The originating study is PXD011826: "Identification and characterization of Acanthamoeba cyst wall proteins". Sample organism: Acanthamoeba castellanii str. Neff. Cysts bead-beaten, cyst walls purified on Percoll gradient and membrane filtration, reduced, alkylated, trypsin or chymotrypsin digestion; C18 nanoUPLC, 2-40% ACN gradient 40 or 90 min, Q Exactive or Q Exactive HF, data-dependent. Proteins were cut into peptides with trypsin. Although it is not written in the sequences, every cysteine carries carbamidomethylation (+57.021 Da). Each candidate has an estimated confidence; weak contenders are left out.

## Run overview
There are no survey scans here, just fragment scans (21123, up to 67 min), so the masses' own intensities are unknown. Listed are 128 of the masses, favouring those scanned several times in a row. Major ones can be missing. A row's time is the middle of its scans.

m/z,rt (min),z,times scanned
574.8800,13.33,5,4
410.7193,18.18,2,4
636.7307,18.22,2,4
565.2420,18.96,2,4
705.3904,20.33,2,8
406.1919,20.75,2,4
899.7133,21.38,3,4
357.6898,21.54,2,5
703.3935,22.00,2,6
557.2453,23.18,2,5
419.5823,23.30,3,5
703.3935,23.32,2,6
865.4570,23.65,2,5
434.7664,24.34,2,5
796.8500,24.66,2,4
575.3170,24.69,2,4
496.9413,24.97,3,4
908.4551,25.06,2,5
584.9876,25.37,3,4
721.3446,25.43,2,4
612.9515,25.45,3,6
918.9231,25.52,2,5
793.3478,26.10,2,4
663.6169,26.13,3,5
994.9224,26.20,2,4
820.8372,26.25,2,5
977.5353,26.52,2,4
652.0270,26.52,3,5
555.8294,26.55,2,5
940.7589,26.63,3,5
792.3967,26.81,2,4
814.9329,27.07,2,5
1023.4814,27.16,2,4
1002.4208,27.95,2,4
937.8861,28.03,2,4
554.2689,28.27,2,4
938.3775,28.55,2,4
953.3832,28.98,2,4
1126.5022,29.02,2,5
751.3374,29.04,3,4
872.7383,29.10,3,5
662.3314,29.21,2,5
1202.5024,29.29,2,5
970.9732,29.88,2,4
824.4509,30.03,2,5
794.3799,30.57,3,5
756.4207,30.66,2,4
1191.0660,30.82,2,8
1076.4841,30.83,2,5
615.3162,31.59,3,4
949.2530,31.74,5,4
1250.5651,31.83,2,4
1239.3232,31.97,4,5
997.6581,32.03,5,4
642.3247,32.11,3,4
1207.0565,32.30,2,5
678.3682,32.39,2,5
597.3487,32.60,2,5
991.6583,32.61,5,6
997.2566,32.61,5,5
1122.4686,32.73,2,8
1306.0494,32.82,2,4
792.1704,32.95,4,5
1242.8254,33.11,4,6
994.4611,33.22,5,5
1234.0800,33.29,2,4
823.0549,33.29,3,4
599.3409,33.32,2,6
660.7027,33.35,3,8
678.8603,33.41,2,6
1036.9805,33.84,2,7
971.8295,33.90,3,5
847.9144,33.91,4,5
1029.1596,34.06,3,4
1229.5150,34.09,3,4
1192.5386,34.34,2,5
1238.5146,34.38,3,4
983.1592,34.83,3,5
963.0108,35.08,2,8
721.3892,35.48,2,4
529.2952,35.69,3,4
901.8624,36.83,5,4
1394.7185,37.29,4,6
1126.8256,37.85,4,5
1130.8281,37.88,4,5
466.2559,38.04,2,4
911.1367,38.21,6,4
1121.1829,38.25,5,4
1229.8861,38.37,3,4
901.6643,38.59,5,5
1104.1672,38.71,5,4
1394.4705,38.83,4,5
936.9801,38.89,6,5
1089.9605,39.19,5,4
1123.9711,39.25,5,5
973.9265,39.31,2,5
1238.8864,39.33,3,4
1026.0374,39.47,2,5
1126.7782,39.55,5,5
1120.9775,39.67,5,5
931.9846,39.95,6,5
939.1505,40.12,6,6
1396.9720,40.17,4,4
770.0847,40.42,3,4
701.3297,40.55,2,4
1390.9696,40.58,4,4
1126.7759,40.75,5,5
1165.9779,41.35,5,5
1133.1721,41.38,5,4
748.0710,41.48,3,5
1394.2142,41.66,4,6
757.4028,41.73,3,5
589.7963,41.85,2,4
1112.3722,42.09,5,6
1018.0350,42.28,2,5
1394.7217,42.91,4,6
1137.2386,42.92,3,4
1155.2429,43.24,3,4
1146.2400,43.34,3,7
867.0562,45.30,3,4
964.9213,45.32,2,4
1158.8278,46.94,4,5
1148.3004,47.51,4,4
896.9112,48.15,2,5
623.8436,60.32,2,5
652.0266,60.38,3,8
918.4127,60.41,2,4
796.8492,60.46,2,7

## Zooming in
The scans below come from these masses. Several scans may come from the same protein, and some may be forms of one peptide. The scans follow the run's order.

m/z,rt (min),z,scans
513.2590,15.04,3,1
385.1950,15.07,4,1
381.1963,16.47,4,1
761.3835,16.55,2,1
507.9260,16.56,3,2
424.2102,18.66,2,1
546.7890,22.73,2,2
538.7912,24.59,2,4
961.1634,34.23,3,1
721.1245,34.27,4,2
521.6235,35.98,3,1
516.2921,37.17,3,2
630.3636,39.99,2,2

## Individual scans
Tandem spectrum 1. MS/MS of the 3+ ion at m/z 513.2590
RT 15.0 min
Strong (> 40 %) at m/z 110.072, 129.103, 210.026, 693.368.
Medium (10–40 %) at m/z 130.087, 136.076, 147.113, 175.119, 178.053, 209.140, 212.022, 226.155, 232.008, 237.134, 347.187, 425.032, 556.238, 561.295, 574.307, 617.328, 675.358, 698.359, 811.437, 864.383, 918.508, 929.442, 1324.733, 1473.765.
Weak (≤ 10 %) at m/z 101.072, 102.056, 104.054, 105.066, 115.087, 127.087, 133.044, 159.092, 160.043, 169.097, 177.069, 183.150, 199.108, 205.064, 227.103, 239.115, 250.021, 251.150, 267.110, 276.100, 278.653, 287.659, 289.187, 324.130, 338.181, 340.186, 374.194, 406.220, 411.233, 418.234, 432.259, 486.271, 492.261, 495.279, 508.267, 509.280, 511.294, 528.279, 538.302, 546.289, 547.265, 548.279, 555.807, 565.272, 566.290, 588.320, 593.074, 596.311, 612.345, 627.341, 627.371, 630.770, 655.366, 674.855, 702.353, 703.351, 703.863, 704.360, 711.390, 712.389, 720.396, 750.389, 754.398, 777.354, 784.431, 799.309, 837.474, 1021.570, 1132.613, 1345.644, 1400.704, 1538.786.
Potential peptides:
  M[+15.9949]GGTWAPKPSAGPHK	firm, 98%
From: 40S ribosomal protein S4 (ACA1_097000, L8GJ32)
Fragment annotation:
| m/z | ion |
|---|---|
| 147.113 | y1 |
| 509.280 | y5 |
| 596.311 | y6 |
| 693.368 | y7 |
| 347.187 | y7++ |
| 411.233 | y8++ |
| 918.508 | y9 |
| 495.279 | y10++ |
| 588.320 | y11++ |
| 205.064 | b2 |
| 129.103 | y1-H2O |
| 130.087 | y1-NH3 |
| 492.261 | y5-NH3 |
| 675.358 | y7-H2O |
| 338.181 | y7-H2O++ |
| 486.271 | y10-H2O++ |
| 177.069 | a2 |
| 547.265 | int PSAGPH |
| 104.054 | M immonium |
| 110.072 | H immonium |
| 159.092 | W immonium |
Apparently also in the isolation window: VHHLSVSCAQEAAK, 3+, precursor 512.93. Ions: b2 237.134, y3 289.187, b3 374.194, y5 546.289, b5 574.307, y6 617.328, y7 777.354, y8 864.383

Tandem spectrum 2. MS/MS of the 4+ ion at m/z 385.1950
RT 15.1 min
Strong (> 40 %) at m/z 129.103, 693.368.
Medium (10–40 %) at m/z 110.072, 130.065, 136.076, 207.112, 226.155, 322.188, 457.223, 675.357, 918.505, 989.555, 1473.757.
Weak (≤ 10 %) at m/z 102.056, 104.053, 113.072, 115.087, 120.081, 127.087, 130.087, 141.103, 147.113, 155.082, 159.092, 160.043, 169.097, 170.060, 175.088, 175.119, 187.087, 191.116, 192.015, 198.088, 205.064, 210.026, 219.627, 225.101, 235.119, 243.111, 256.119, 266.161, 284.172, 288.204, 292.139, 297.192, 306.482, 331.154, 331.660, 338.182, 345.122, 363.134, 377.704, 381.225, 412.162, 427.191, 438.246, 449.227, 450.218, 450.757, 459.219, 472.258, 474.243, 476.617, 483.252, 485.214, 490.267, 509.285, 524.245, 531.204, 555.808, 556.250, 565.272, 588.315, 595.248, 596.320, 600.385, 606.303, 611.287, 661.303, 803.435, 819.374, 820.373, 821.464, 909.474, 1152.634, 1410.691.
Same neutral mass as scan 1, in a different charge state and at about the same time. Shared peaks include that scan's b2, y1, y5, y6, y7 and y11++.
Potential peptides:
  M[+15.9949]GGTWAPKPSAGPHK	firm, 99%
From: 40S ribosomal protein S4 (ACA1_097000, L8GJ32)
Fragment annotation:
| m/z | ion |
|---|---|
| 147.113 | y1 |
| 284.172 | y2 |
| 381.225 | y3 |
| 191.116 | y3++ |
| 438.246 | y4 |
| 219.627 | y4++ |
| 509.285 | y5 |
| 596.320 | y6 |
| 693.368 | y7 |
| 821.464 | y8 |
| 989.555 | y10 |
| 588.315 | y11++ |
| 205.064 | b2 |
| 363.134 | b4 |
| 129.103 | y1-H2O |
| 130.087 | y1-NH3 |
| 266.161 | y2-H2O |
| 675.357 | y7-H2O |
| 338.182 | y7-H2O++ |
| 450.757 | y9-H2O++ |
| 198.088 | b3-CH4SO |
| 345.122 | b4-H2O |
| 485.214 | b5-CH4SO |
| 531.204 | b5-H2O |
| 556.250 | b6-CH4SO |
| 127.087 | int GP-CO |
| 141.103 | int AP-CO |
| 155.082 | int GP |
| 169.097 | int AP |
| 226.155 | int PK |
| 235.119 | int PH |
| 292.139 | int GPH |
| 297.192 | int APK |
| 104.053 | M immonium |
| 110.072 | H immonium |
| 159.092 | W immonium |

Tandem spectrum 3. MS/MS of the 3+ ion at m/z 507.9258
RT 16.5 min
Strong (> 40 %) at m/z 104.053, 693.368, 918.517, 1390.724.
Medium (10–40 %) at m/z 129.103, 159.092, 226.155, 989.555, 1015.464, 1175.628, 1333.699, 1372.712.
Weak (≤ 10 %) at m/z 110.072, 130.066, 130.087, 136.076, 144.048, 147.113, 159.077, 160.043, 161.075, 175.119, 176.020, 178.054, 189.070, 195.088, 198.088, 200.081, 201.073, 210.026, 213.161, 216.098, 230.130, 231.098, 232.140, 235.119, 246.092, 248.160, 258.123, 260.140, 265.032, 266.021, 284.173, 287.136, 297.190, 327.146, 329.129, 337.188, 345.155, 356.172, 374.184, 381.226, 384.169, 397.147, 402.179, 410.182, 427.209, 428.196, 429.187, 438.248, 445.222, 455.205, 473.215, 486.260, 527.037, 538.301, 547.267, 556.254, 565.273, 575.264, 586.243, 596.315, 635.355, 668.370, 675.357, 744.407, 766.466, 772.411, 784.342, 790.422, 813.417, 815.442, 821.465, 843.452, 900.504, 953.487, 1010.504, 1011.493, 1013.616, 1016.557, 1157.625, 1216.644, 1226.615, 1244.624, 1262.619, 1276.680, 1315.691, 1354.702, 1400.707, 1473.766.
Against scan 2, the neutral mass is about 16.00 Da lighter. The peaks in common include that scan's y1, y2, y3, y4, y6, y7, y8 and y10. Shifted by that mass: scan 2's b2 to 189.070.
Potential peptides:
  MGGTWAPKPSAGPHK	firm, 99%
From: 40S ribosomal protein S4 (ACA1_097000, L8GJ32)
Fragment annotation:
| m/z | ion |
|---|---|
| 147.113 | y1 |
| 284.173 | y2 |
| 381.226 | y3 |
| 438.248 | y4 |
| 596.315 | y6 |
| 693.368 | y7 |
| 821.465 | y8 |
| 918.517 | y9 |
| 989.555 | y10 |
| 1175.628 | y11 |
| 1276.680 | y12 |
| 1333.699 | y13 |
| 1390.724 | y14 |
| 189.070 | b2 |
| 246.092 | b3 |
| 129.103 | y1-H2O |
| 130.087 | y1-NH3 |
| 675.357 | y7-H2O |
| 900.504 | y9-H2O |
| 1157.625 | y11-H2O |
| 1315.691 | y13-H2O |
| 1372.712 | y14-H2O |
| 329.129 | b4-H2O |
| 586.243 | b6-H2O |
| 161.075 | a2 |
| 159.077 | int GT |
| 198.088 | int GGT-H2O |
| 216.098 | int GGT |
| 226.155 | int PK |
| 230.130 | int WA-CO |
| 235.119 | int PH |
| 258.123 | int WA |
| 297.190 | int APK |
| 327.146 | int GTW-H2O |
| 345.155 | int GTW |
| 402.179 | int GGTW |
| 538.301 | int PKPSAG |
| 547.267 | int PSAGPH |
| 104.053 | M immonium |
| 110.072 | H immonium |
| 159.092 | W immonium |

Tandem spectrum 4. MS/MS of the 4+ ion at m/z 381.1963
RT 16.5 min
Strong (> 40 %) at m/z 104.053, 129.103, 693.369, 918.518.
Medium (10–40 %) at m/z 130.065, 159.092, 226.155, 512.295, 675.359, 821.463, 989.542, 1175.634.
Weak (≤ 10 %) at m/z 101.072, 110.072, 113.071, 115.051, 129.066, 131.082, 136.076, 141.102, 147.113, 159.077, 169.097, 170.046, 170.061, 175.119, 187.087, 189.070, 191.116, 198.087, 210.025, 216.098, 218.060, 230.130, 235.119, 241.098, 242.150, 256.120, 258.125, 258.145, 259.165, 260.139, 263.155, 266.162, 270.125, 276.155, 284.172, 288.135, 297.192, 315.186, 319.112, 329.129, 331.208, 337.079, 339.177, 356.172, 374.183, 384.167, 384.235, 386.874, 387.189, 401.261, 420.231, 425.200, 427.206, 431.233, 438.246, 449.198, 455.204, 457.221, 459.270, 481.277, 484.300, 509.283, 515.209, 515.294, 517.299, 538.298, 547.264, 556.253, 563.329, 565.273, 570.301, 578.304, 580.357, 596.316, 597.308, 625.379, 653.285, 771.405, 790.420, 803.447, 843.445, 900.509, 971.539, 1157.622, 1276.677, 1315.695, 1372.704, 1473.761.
Same neutral mass as scan 3, in a different charge state and at about the same time. The peaks in common include scan 3's y2, y4, y6, y7, y8, y9, y11 and y12.
Potential peptides:
  MGGTWAPKPSAGPHK	firm, 99%
From: 40S ribosomal protein S4 (ACA1_097000, L8GJ32)
Fragment annotation:
| m/z | ion |
|---|---|
| 147.113 | y1 |
| 284.172 | y2 |
| 191.116 | y3++ |
| 438.246 | y4 |
| 509.283 | y5 |
| 596.316 | y6 |
| 693.369 | y7 |
| 821.463 | y8 |
| 918.518 | y9 |
| 1175.634 | y11 |
| 1276.677 | y12 |
| 189.070 | b2 |
| 129.103 | y1-H2O |
| 266.162 | y2-H2O |
| 578.304 | y6-H2O |
| 675.359 | y7-H2O |
| 803.447 | y8-H2O |
| 900.509 | y9-H2O |
| 971.539 | y10-H2O |
| 1157.622 | y11-H2O |
| 1315.695 | y13-H2O |
| 1372.704 | y14-H2O |
| 329.129 | b4-H2O |
| 515.209 | b5-H2O |
| 101.072 | int AG-CO |
| 115.051 | int GG |
| 129.066 | int AG |
| 131.082 | int GT-CO |
| 141.102 | int AP-CO |
| 159.077 | int GT |
| 169.097 | int AP |
| 198.087 | int GGT-H2O |
| 216.098 | int GGT |
| 226.155 | int PK |
| 230.130 | int WA-CO |
| 235.119 | int PH |
| 258.125 | int WA |
| 260.139 | int TW-CO |
| 270.125 | int TW-H2O |
| 288.135 | int TW |
| 297.192 | int APK |
| 481.277 | int PKPSA |
| 538.298 | int PKPSAG |
| 547.264 | int PSAGPH |
| 104.053 | M immonium |
| 110.072 | H immonium |
| 159.092 | W immonium |

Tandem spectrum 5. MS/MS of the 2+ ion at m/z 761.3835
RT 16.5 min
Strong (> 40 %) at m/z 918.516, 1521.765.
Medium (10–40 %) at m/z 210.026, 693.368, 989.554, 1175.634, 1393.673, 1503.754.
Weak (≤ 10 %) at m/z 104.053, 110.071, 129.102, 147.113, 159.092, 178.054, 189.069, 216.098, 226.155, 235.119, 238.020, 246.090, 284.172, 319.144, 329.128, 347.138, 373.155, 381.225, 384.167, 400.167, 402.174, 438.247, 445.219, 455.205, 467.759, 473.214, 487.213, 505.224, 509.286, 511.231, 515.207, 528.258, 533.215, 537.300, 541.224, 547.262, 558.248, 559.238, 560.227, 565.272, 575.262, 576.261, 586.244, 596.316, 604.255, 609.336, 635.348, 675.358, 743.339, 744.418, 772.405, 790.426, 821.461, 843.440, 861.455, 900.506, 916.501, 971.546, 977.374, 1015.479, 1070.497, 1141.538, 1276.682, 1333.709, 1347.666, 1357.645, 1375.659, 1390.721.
The same neutral mass as scan 3, at another charge and at about the same time. Recurring here: scan 3's y7, y8, y9, y10, y11, y12, y13 and y14.
Potential peptides:
  MGGTWAPKPSAGPHK	firm, 99%
From: 40S ribosomal protein S4 (ACA1_097000, L8GJ32)
Fragment annotation:
| m/z | ion |
|---|---|
| 147.113 | y1 |
| 284.172 | y2 |
| 381.225 | y3 |
| 438.247 | y4 |
| 509.286 | y5 |
| 596.316 | y6 |
| 693.368 | y7 |
| 821.461 | y8 |
| 918.516 | y9 |
| 989.554 | y10 |
| 1175.634 | y11 |
| 1276.682 | y12 |
| 1333.709 | y13 |
| 1390.721 | y14 |
| 189.069 | b2 |
| 246.090 | b3 |
| 347.138 | b4 |
| 533.215 | b5 |
| 604.255 | b6 |
| 1141.538 | b12 |
| 1375.659 | b14 |
| 129.102 | y1-H2O |
| 675.358 | y7-H2O |
| 900.506 | y9-H2O |
| 971.546 | y10-H2O |
| 329.128 | b4-H2O |
| 515.207 | b5-H2O |
| 586.244 | b6-H2O |
| 1357.645 | b14-H2O |
| 319.144 | a4 |
| 505.224 | a5 |
| 576.261 | a6 |
| 1347.666 | a14 |
| 1521.765 | precursor |
| 216.098 | int GGT |
| 226.155 | int PK |
| 235.119 | int PH |
| 402.174 | int GGTW |
| 547.262 | int PSAGPH |
| 104.053 | M immonium |
| 110.071 | H immonium |
| 159.092 | W immonium |

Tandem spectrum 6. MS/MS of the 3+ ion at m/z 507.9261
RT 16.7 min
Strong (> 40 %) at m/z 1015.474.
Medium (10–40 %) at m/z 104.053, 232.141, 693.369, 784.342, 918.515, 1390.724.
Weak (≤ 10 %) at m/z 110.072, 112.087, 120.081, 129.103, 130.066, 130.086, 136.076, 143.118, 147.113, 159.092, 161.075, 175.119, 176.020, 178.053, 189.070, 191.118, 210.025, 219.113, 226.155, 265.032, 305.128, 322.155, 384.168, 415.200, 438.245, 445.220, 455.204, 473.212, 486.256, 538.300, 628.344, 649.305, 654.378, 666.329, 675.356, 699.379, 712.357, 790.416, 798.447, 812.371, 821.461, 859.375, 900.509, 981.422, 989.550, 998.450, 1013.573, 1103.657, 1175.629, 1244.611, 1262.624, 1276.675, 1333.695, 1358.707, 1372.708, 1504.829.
Same neutral mass as scan 4, at another charge and at about the same time. The peaks in common include scan 4's y1, y3++, y4, y7, y8, y9, y11 and y12.
Potential peptides:
  MGGTWAPKPSAGPHK	firm, 99%
From: 40S ribosomal protein S4 (ACA1_097000, L8GJ32)
Fragment annotation:
| m/z | ion |
|---|---|
| 147.113 | y1 |
| 191.118 | y3++ |
| 438.245 | y4 |
| 693.369 | y7 |
| 821.461 | y8 |
| 918.515 | y9 |
| 989.550 | y10 |
| 1175.629 | y11 |
| 1276.675 | y12 |
| 1333.695 | y13 |
| 1390.724 | y14 |
| 189.070 | b2 |
| 415.200 | b8++ |
| 129.103 | y1-H2O |
| 130.086 | y1-NH3 |
| 675.356 | y7-H2O |
| 900.509 | y9-H2O |
| 1372.708 | y14-H2O |
| 812.371 | b8-NH3 |
| 161.075 | a2 |
| 538.300 | int PKPSAG |
| 104.053 | M immonium |
| 110.072 | H immonium |
| 159.092 | W immonium |

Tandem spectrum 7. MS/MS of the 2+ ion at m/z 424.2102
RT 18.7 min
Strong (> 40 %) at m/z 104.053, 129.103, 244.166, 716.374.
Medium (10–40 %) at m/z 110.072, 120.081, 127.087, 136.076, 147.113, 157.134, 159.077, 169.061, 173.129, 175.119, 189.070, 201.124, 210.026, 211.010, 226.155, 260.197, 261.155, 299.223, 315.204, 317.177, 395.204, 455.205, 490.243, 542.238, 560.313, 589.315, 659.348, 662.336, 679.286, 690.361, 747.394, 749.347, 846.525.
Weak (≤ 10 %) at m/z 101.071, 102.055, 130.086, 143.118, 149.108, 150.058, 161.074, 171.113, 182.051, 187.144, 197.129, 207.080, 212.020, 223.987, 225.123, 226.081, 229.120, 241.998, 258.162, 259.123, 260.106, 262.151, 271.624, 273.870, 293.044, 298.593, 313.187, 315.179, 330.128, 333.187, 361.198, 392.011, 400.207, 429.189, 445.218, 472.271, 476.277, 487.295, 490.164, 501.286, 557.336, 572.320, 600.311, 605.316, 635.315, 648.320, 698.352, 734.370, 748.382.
Against scan 5, the neutral mass is about 674.35 Da lighter. Recurring here: scan 5's b2 and y1. Shifted by that mass: that scan's y9 to 244.166 (y2 here), y10 to 315.204 (y3 here), y11 to 501.286 (y4 here), y13 to 659.348 (y6 here), y14 to 716.374 (y7 here).
Potential peptides:
  MGGTWAPK	firm, 99%
From: 40S ribosomal protein S4 (ACA1_097000, L8GJ32)
Fragment annotation:
| m/z | ion |
|---|---|
| 147.113 | y1 |
| 244.166 | y2 |
| 315.204 | y3 |
| 501.286 | y4 |
| 659.348 | y6 |
| 716.374 | y7 |
| 189.070 | b2 |
| 129.103 | y1-H2O |
| 130.086 | y1-NH3 |
| 226.155 | y2-H2O |
| 161.074 | a2 |
| 104.053 | M immonium |

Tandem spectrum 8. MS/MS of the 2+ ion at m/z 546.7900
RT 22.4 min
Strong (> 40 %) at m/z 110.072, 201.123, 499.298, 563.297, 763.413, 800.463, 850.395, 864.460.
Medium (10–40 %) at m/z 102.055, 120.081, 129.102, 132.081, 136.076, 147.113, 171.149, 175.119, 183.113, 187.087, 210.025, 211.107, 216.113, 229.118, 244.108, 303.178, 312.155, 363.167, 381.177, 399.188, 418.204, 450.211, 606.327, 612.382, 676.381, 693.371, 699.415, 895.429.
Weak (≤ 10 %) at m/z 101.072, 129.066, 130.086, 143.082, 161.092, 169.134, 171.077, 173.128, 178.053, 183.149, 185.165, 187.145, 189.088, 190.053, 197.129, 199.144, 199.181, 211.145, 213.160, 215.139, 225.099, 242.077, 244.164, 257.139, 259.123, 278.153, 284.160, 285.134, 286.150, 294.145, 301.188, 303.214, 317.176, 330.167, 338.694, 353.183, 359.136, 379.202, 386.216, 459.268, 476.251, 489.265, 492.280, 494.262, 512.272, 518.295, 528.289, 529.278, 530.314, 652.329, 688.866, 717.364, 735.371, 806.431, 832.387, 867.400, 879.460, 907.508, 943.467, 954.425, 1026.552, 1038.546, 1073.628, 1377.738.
Potential peptides:
  EVTSILM[+15.9949]QR	firm, 99%
From: 40S ribosomal protein S4 (ACA1_097000, L8GJ32)
Fragment annotation:
| m/z | ion |
|---|---|
| 175.119 | y1 |
| 303.178 | y2 |
| 450.211 | y3 |
| 563.297 | y4 |
| 676.381 | y5 |
| 338.694 | y5++ |
| 763.413 | y6 |
| 864.460 | y7 |
| 229.118 | b2 |
| 330.167 | b3 |
| 286.150 | y2-NH3 |
| 386.216 | y3-CH4SO |
| 499.298 | y4-CH4SO |
| 612.382 | y5-CH4SO |
| 699.415 | y6-CH4SO |
| 800.463 | y7-CH4SO |
| 211.107 | b2-H2O |
| 312.155 | b3-H2O |
| 399.188 | b4-H2O |
| 512.272 | b5-H2O |
| 102.055 | a1 |
| 201.123 | a2 |
| 101.072 | Q immonium |

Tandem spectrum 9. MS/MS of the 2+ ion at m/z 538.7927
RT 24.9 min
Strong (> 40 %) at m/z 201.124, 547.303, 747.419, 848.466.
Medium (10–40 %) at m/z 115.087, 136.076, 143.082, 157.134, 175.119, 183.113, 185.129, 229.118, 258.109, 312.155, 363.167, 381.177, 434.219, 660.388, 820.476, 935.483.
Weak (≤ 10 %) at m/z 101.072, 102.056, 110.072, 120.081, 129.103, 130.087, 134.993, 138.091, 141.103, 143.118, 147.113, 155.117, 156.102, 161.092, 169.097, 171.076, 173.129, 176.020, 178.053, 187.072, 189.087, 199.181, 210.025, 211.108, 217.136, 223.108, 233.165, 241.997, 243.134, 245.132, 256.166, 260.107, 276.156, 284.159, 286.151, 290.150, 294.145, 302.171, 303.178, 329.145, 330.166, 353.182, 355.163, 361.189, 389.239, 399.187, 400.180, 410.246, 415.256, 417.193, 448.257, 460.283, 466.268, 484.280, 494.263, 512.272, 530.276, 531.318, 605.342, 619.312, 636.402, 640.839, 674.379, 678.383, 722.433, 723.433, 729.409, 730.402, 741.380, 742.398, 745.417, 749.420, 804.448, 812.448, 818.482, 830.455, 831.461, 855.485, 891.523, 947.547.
Relative to scan 8, the neutral mass is about 15.99 Da lighter. Recurring here: that scan's b2, b3, y1 and y2. Shifted by that mass: that scan's y3 to 434.219, y4 to 547.303, y5 to 660.388, y6 to 747.419, y7 to 848.466.
Potential peptides:
  EVTSILMQR	firm, 99%
From: 40S ribosomal protein S4 (ACA1_097000, L8GJ32)
Fragment annotation:
| m/z | ion |
|---|---|
| 175.119 | y1 |
| 303.178 | y2 |
| 434.219 | y3 |
| 547.303 | y4 |
| 660.388 | y5 |
| 747.419 | y6 |
| 848.466 | y7 |
| 229.118 | b2 |
| 330.166 | b3 |
| 286.151 | y2-NH3 |
| 729.409 | y6-H2O |
| 830.455 | y7-H2O |
| 211.108 | b2-H2O |
| 312.155 | b3-H2O |
| 399.187 | b4-H2O |
| 512.272 | b5-H2O |
| 102.056 | a1 |
| 201.124 | a2 |
| 302.171 | a3 |
| 161.092 | int TS-CO |
| 171.076 | int TS-H2O |
| 189.087 | int TS |
| 217.136 | int LM-CO |
| 245.132 | int LM |
| 260.107 | int MQ |
| 415.256 | int TSIL |
| 101.072 | Q immonium |

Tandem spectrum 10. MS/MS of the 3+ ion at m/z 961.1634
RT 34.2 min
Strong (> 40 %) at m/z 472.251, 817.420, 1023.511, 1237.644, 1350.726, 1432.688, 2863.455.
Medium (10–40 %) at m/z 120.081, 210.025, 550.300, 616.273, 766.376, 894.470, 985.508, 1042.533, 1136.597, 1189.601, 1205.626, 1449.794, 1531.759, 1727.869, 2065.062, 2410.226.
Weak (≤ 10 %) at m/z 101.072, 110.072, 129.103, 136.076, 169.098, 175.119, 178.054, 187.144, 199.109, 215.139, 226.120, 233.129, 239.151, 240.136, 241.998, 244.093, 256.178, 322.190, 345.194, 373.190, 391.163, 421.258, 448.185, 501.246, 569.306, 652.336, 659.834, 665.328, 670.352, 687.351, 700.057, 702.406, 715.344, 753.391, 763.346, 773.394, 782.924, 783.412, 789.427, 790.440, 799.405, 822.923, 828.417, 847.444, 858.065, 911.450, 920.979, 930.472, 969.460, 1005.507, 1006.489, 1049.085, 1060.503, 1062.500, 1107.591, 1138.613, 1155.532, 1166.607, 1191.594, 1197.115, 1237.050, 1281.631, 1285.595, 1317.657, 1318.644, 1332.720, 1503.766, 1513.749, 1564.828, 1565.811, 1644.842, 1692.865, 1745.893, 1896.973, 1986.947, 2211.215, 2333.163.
Potential peptides:
  VRTDPTFPAGFQDVITIEKTDEVFR	firm, 99%
From: 40S ribosomal protein S4 (ACA1_097000, L8GJ32)
Fragment annotation:
| m/z | ion |
|---|---|
| 175.119 | y1 |
| 322.190 | y2 |
| 421.258 | y3 |
| 550.300 | y4 |
| 665.328 | y5 |
| 766.376 | y6 |
| 894.470 | y7 |
| 1023.511 | y8 |
| 1136.597 | y9 |
| 1237.644 | y10 |
| 1350.726 | y11 |
| 1449.794 | y12 |
| 1564.828 | y13 |
| 782.924 | y13++ |
| 1692.865 | y14 |
| 1896.973 | y16 |
| 2065.062 | y18 |
| 2410.226 | y21 |
| 1205.626 | y21++ |
| 256.178 | b2 |
| 472.251 | b4 |
| 569.306 | b5 |
| 670.352 | b6 |
| 817.420 | b7 |
| 985.508 | b9 |
| 1042.533 | b10 |
| 1189.601 | b11 |
| 1317.657 | b12 |
| 1432.688 | b13 |
| 1531.759 | b14 |
| 1644.842 | b15 |
| 822.923 | b15++ |
| 1745.893 | b16 |
| 1166.607 | b21++ |
| 1005.507 | y8-H2O |
| 1006.489 | y8-NH3 |
| 1332.720 | y11-H2O |
| 1197.115 | y21-NH3++ |
| 239.151 | b2-NH3 |
| 120.081 | b2-NH3++ |
| 652.336 | b6-H2O |
| 799.405 | b7-H2O |
| 1513.749 | b14-H2O |
| 1727.869 | b16-H2O |
| 920.979 | b17-H2O++ |
| 789.427 | a7 |
| 1503.766 | a14 |
| 169.098 | int PA |
| 187.144 | int IT-CO |
| 199.109 | int PT |
| 215.139 | int IT |
| 226.120 | int PAG |
| 244.093 | int QD |
| 373.190 | int FPAG |
| 391.163 | int FQD |
| 448.185 | int GFQD |
| 501.246 | int PAGFQ |
| 616.273 | int PAGFQD |
| 101.072 | Q immonium |

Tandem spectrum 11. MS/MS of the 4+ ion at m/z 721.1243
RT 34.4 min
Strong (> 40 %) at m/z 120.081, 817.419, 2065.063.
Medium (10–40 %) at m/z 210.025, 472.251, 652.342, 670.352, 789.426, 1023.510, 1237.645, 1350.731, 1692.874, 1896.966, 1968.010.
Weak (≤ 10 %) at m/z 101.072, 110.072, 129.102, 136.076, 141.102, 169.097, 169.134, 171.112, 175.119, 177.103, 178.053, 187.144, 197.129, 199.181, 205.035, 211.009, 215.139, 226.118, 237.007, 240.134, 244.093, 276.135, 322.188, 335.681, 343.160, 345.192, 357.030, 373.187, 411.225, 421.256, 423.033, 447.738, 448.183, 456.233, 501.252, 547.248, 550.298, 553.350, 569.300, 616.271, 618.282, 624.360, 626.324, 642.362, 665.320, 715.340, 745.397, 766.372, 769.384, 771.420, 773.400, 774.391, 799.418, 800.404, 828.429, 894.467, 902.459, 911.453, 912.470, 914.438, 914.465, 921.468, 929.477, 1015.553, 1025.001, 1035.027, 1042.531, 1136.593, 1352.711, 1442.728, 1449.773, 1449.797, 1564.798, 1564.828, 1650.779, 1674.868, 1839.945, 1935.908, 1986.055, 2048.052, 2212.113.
Same neutral mass as scan 10, at another charge and at about the same time. Shared peaks include scan 10's y9, y10, y11, y12, y13, y14, y16 and y18.
Potential peptides:
  VRTDPTFPAGFQDVITIEKTDEVFR	firm, 99%
From: 40S ribosomal protein S4 (ACA1_097000, L8GJ32)
Fragment annotation:
| m/z | ion |
|---|---|
| 175.119 | y1 |
| 322.188 | y2 |
| 421.256 | y3 |
| 550.298 | y4 |
| 665.320 | y5 |
| 766.372 | y6 |
| 894.467 | y7 |
| 447.738 | y7++ |
| 1023.510 | y8 |
| 1136.593 | y9 |
| 1237.645 | y10 |
| 1350.731 | y11 |
| 1449.797 | y12 |
| 1564.828 | y13 |
| 1692.874 | y14 |
| 1839.945 | y15 |
| 1896.966 | y16 |
| 1968.010 | y17 |
| 2065.063 | y18 |
| 2212.113 | y19 |
| 472.251 | b4 |
| 569.300 | b5 |
| 670.352 | b6 |
| 335.681 | b6++ |
| 817.419 | b7 |
| 914.465 | b8 |
| 1042.531 | b10 |
| 1674.868 | y14-H2O |
| 2048.052 | y18-NH3 |
| 120.081 | b2-NH3++ |
| 652.342 | b6-H2O |
| 799.418 | b7-H2O |
| 921.468 | b17-NH3++ |
| 789.426 | a7 |
| 141.102 | int PA-CO |
| 169.097 | int PA |
| 187.144 | int IT-CO |
| 197.129 | int IT-H2O |
| 215.139 | int IT |
| 226.118 | int PAG |
| 244.093 | int QD |
| 276.135 | int FQ |
| 343.160 | int QDV |
| 373.187 | int FPAG |
| 448.183 | int GFQD |
| 616.271 | int PAGFQD |
| 101.072 | Q immonium |

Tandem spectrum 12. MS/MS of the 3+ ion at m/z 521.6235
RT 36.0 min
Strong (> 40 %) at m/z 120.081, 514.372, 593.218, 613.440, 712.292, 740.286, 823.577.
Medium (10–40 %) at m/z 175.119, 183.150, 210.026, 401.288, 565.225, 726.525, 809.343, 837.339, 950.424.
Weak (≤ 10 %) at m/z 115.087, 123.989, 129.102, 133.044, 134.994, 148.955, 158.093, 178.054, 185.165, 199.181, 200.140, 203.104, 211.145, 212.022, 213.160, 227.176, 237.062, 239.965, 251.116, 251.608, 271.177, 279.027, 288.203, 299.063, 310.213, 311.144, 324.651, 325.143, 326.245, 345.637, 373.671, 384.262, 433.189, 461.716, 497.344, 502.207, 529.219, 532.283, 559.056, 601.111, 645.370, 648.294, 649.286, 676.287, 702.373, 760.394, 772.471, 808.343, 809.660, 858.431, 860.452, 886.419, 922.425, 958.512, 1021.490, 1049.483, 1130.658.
Potential peptides:
  M[+15.9949]RECFPLVILLR	firm, 99%
From: 40S ribosomal protein S4 (ACA1_097000, L8GJ32)
Fragment annotation:
| m/z | ion |
|---|---|
| 175.119 | y1 |
| 288.203 | y2 |
| 401.288 | y3 |
| 514.372 | y4 |
| 613.440 | y5 |
| 726.525 | y6 |
| 823.577 | y7 |
| 433.189 | b3 |
| 593.218 | b4 |
| 740.286 | b5 |
| 837.339 | b6 |
| 950.424 | b7 |
| 1049.483 | b8 |
| 158.093 | y1-NH3 |
| 271.177 | y2-NH3 |
| 384.262 | y3-NH3 |
| 497.344 | y4-NH3 |
| 529.219 | b4-CH4SO |
| 676.287 | b5-CH4SO |
| 886.419 | b7-CH4SO |
| 565.225 | a4 |
| 712.292 | a5 |
| 809.343 | a6 |
| 922.425 | a7 |
| 1021.490 | a8 |
| 183.150 | int PL-CO |
| 185.165 | int LV-CO |
| 199.181 | int IL-CO |
| 211.145 | int PL |
| 213.160 | int LV |
| 227.176 | int IL |
| 310.213 | int PLV |
| 326.245 | int LVI |
| 120.081 | F immonium |
| 133.044 | C(cam) immonium |

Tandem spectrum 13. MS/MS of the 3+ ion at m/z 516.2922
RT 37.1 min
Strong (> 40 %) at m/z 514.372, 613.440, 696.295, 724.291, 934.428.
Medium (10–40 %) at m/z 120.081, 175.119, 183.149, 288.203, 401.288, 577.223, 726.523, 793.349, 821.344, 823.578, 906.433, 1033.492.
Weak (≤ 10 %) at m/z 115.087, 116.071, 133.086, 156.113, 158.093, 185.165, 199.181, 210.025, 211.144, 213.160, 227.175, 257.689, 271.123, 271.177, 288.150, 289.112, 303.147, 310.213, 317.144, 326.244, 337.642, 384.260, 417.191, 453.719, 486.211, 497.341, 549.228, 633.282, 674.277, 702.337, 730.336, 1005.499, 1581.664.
Against scan 12, this peptide measures about 15.99 Da lighter. Recurring here: scan 12's y1, y2, y3, y4, y5, y6 and y7. Moved by the same mass: that scan's b3 to 417.191, b4 to 577.223, b5 to 724.291, b6 to 821.344, b7 to 934.428.
Potential peptides:
  MRECFPLVILLR	firm, 99%
From: 40S ribosomal protein S4 (ACA1_097000, L8GJ32)
Fragment annotation:
| m/z | ion |
|---|---|
| 175.119 | y1 |
| 288.203 | y2 |
| 401.288 | y3 |
| 514.372 | y4 |
| 257.689 | y4++ |
| 613.440 | y5 |
| 726.523 | y6 |
| 823.578 | y7 |
| 288.150 | b2 |
| 417.191 | b3 |
| 577.223 | b4 |
| 289.112 | b4++ |
| 724.291 | b5 |
| 821.344 | b6 |
| 934.428 | b7 |
| 1033.492 | b8 |
| 158.093 | y1-NH3 |
| 271.177 | y2-NH3 |
| 384.260 | y3-NH3 |
| 497.341 | y4-NH3 |
| 271.123 | b2-NH3 |
| 549.228 | a4 |
| 696.295 | a5 |
| 793.349 | a6 |
| 906.433 | a7 |
| 1005.499 | a8 |
| 183.149 | int PL-CO |
| 185.165 | int LV-CO |
| 199.181 | int IL-CO |
| 211.144 | int PL |
| 213.160 | int LV |
| 227.175 | int IL |
| 310.213 | int PLV |
| 326.244 | int LVI |
| 120.081 | F immonium |

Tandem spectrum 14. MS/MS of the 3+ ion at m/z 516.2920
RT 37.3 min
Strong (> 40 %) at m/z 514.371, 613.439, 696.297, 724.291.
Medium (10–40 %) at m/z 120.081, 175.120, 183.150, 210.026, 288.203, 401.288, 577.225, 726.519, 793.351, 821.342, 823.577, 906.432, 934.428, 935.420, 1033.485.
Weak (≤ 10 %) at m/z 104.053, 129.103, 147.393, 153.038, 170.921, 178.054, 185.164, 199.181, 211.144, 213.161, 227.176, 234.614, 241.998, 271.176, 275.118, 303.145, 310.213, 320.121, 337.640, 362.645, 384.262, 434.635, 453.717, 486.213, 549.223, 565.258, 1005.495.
The same precursor as scan 13 and at about the same time. Recurring here: scan 13's b8, y1, y2, y3, y4, y5, y6 and y7.
Potential peptides:
  MRECFPLVILLR	firm, 99%
From: 40S ribosomal protein S4 (ACA1_097000, L8GJ32)
Fragment annotation:
| m/z | ion |
|---|---|
| 175.120 | y1 |
| 288.203 | y2 |
| 401.288 | y3 |
| 514.371 | y4 |
| 613.439 | y5 |
| 726.519 | y6 |
| 823.577 | y7 |
| 577.225 | b4 |
| 724.291 | b5 |
| 362.645 | b5++ |
| 821.342 | b6 |
| 934.428 | b7 |
| 1033.485 | b8 |
| 271.176 | y2-NH3 |
| 384.262 | y3-NH3 |
| 549.223 | a4 |
| 696.297 | a5 |
| 793.351 | a6 |
| 906.432 | a7 |
| 1005.495 | a8 |
| 183.150 | int PL-CO |
| 185.164 | int LV-CO |
| 199.181 | int IL-CO |
| 211.144 | int PL |
| 213.161 | int LV |
| 227.176 | int IL |
| 310.213 | int PLV |
| 104.053 | M immonium |
| 120.081 | F immonium |

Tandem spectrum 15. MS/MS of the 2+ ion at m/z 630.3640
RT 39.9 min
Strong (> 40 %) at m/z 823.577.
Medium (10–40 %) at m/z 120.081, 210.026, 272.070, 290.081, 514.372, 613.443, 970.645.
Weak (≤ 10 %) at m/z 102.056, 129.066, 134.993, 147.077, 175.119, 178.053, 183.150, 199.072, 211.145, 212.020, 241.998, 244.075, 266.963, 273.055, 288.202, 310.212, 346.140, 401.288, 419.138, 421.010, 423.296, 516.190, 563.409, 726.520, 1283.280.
Compared with scan 14, the neutral mass is about 287.14 Da lighter. Shared peaks include that scan's y1, y2, y3, y4, y5, y6 and y7. Shifted by that mass: that scan's b4 to 290.081 (b2 here).
Potential peptides:
  ECFPLVILLR	firm, 99%
From: 40S ribosomal protein S4 (ACA1_097000, L8GJ32)
Fragment annotation:
| m/z | ion |
|---|---|
| 175.119 | y1 |
| 288.202 | y2 |
| 401.288 | y3 |
| 514.372 | y4 |
| 613.443 | y5 |
| 726.520 | y6 |
| 823.577 | y7 |
| 970.645 | y8 |
| 290.081 | b2 |
| 272.070 | b2-H2O |
| 419.138 | b3-H2O |
| 516.190 | b4-H2O |
| 102.056 | a1 |
| 183.150 | int PL-CO |
| 211.145 | int PL |
| 310.212 | int PLV |
| 423.296 | int PLVI |
| 120.081 | F immonium |

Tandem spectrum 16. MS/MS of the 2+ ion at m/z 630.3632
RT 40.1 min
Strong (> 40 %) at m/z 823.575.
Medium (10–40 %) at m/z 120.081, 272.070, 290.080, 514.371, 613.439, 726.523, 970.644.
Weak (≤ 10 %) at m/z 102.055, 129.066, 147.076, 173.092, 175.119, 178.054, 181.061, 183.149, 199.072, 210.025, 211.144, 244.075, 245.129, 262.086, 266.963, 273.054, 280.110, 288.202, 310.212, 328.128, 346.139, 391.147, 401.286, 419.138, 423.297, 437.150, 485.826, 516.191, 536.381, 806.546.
The same precursor as scan 15 and at about the same time. The peaks in common include scan 15's y1, y2, y3, y4, y5, y6, y7 and y8.
Potential peptides:
  ECFPLVILLR	firm, 99%
From: 40S ribosomal protein S4 (ACA1_097000, L8GJ32)
Fragment annotation:
| m/z | ion |
|---|---|
| 175.119 | y1 |
| 288.202 | y2 |
| 401.286 | y3 |
| 514.371 | y4 |
| 613.439 | y5 |
| 726.523 | y6 |
| 823.575 | y7 |
| 970.644 | y8 |
| 485.826 | y8++ |
| 290.080 | b2 |
| 437.150 | b3 |
| 806.546 | y7-NH3 |
| 272.070 | b2-H2O |
| 419.138 | b3-H2O |
| 516.191 | b4-H2O |
| 102.055 | a1 |
| 262.086 | a2 |
| 183.149 | int PL-CO |
| 211.144 | int PL |
| 245.129 | int FP |
| 310.212 | int PLV |
| 423.297 | int PLVI |
| 536.381 | int PLVIL |
| 120.081 | F immonium |

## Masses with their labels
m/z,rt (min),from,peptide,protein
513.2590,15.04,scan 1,M[+15.9949]GGTWAPKPSAGPHK,40S ribosomal protein S4 (L8GJ32)
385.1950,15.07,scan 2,M[+15.9949]GGTWAPKPSAGPHK,40S ribosomal protein S4 (L8GJ32)
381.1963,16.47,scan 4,MGGTWAPKPSAGPHK,40S ribosomal protein S4 (L8GJ32)
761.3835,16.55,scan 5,MGGTWAPKPSAGPHK,40S ribosomal protein S4 (L8GJ32)
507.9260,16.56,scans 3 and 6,MGGTWAPKPSAGPHK,40S ribosomal protein S4 (L8GJ32)
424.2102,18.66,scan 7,MGGTWAPK,40S ribosomal protein S4 (L8GJ32)
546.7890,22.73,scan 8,EVTSILM[+15.9949]QR,40S ribosomal protein S4 (L8GJ32)
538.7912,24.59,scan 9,EVTSILMQR,40S ribosomal protein S4 (L8GJ32)
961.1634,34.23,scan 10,VRTDPTFPAGFQDVITIEKTDEVFR,40S ribosomal protein S4 (L8GJ32)
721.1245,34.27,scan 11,VRTDPTFPAGFQDVITIEKTDEVFR,40S ribosomal protein S4 (L8GJ32)
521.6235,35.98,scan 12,M[+15.9949]RECFPLVILLR,40S ribosomal protein S4 (L8GJ32)
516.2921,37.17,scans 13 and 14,MRECFPLVILLR,40S ribosomal protein S4 (L8GJ32)
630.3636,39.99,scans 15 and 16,ECFPLVILLR,40S ribosomal protein S4 (L8GJ32)

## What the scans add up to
- Scans 1, 2, 3, 4, 5, 6, 7, 8, 9, 10, 11, 12, 13, 14, 15 and 16: 6 peptides of 40S ribosomal protein S4 (ACA1_097000, L8GJ32). These scans cover residues 1-27, 38-46 and 54-78 of its 242 residues.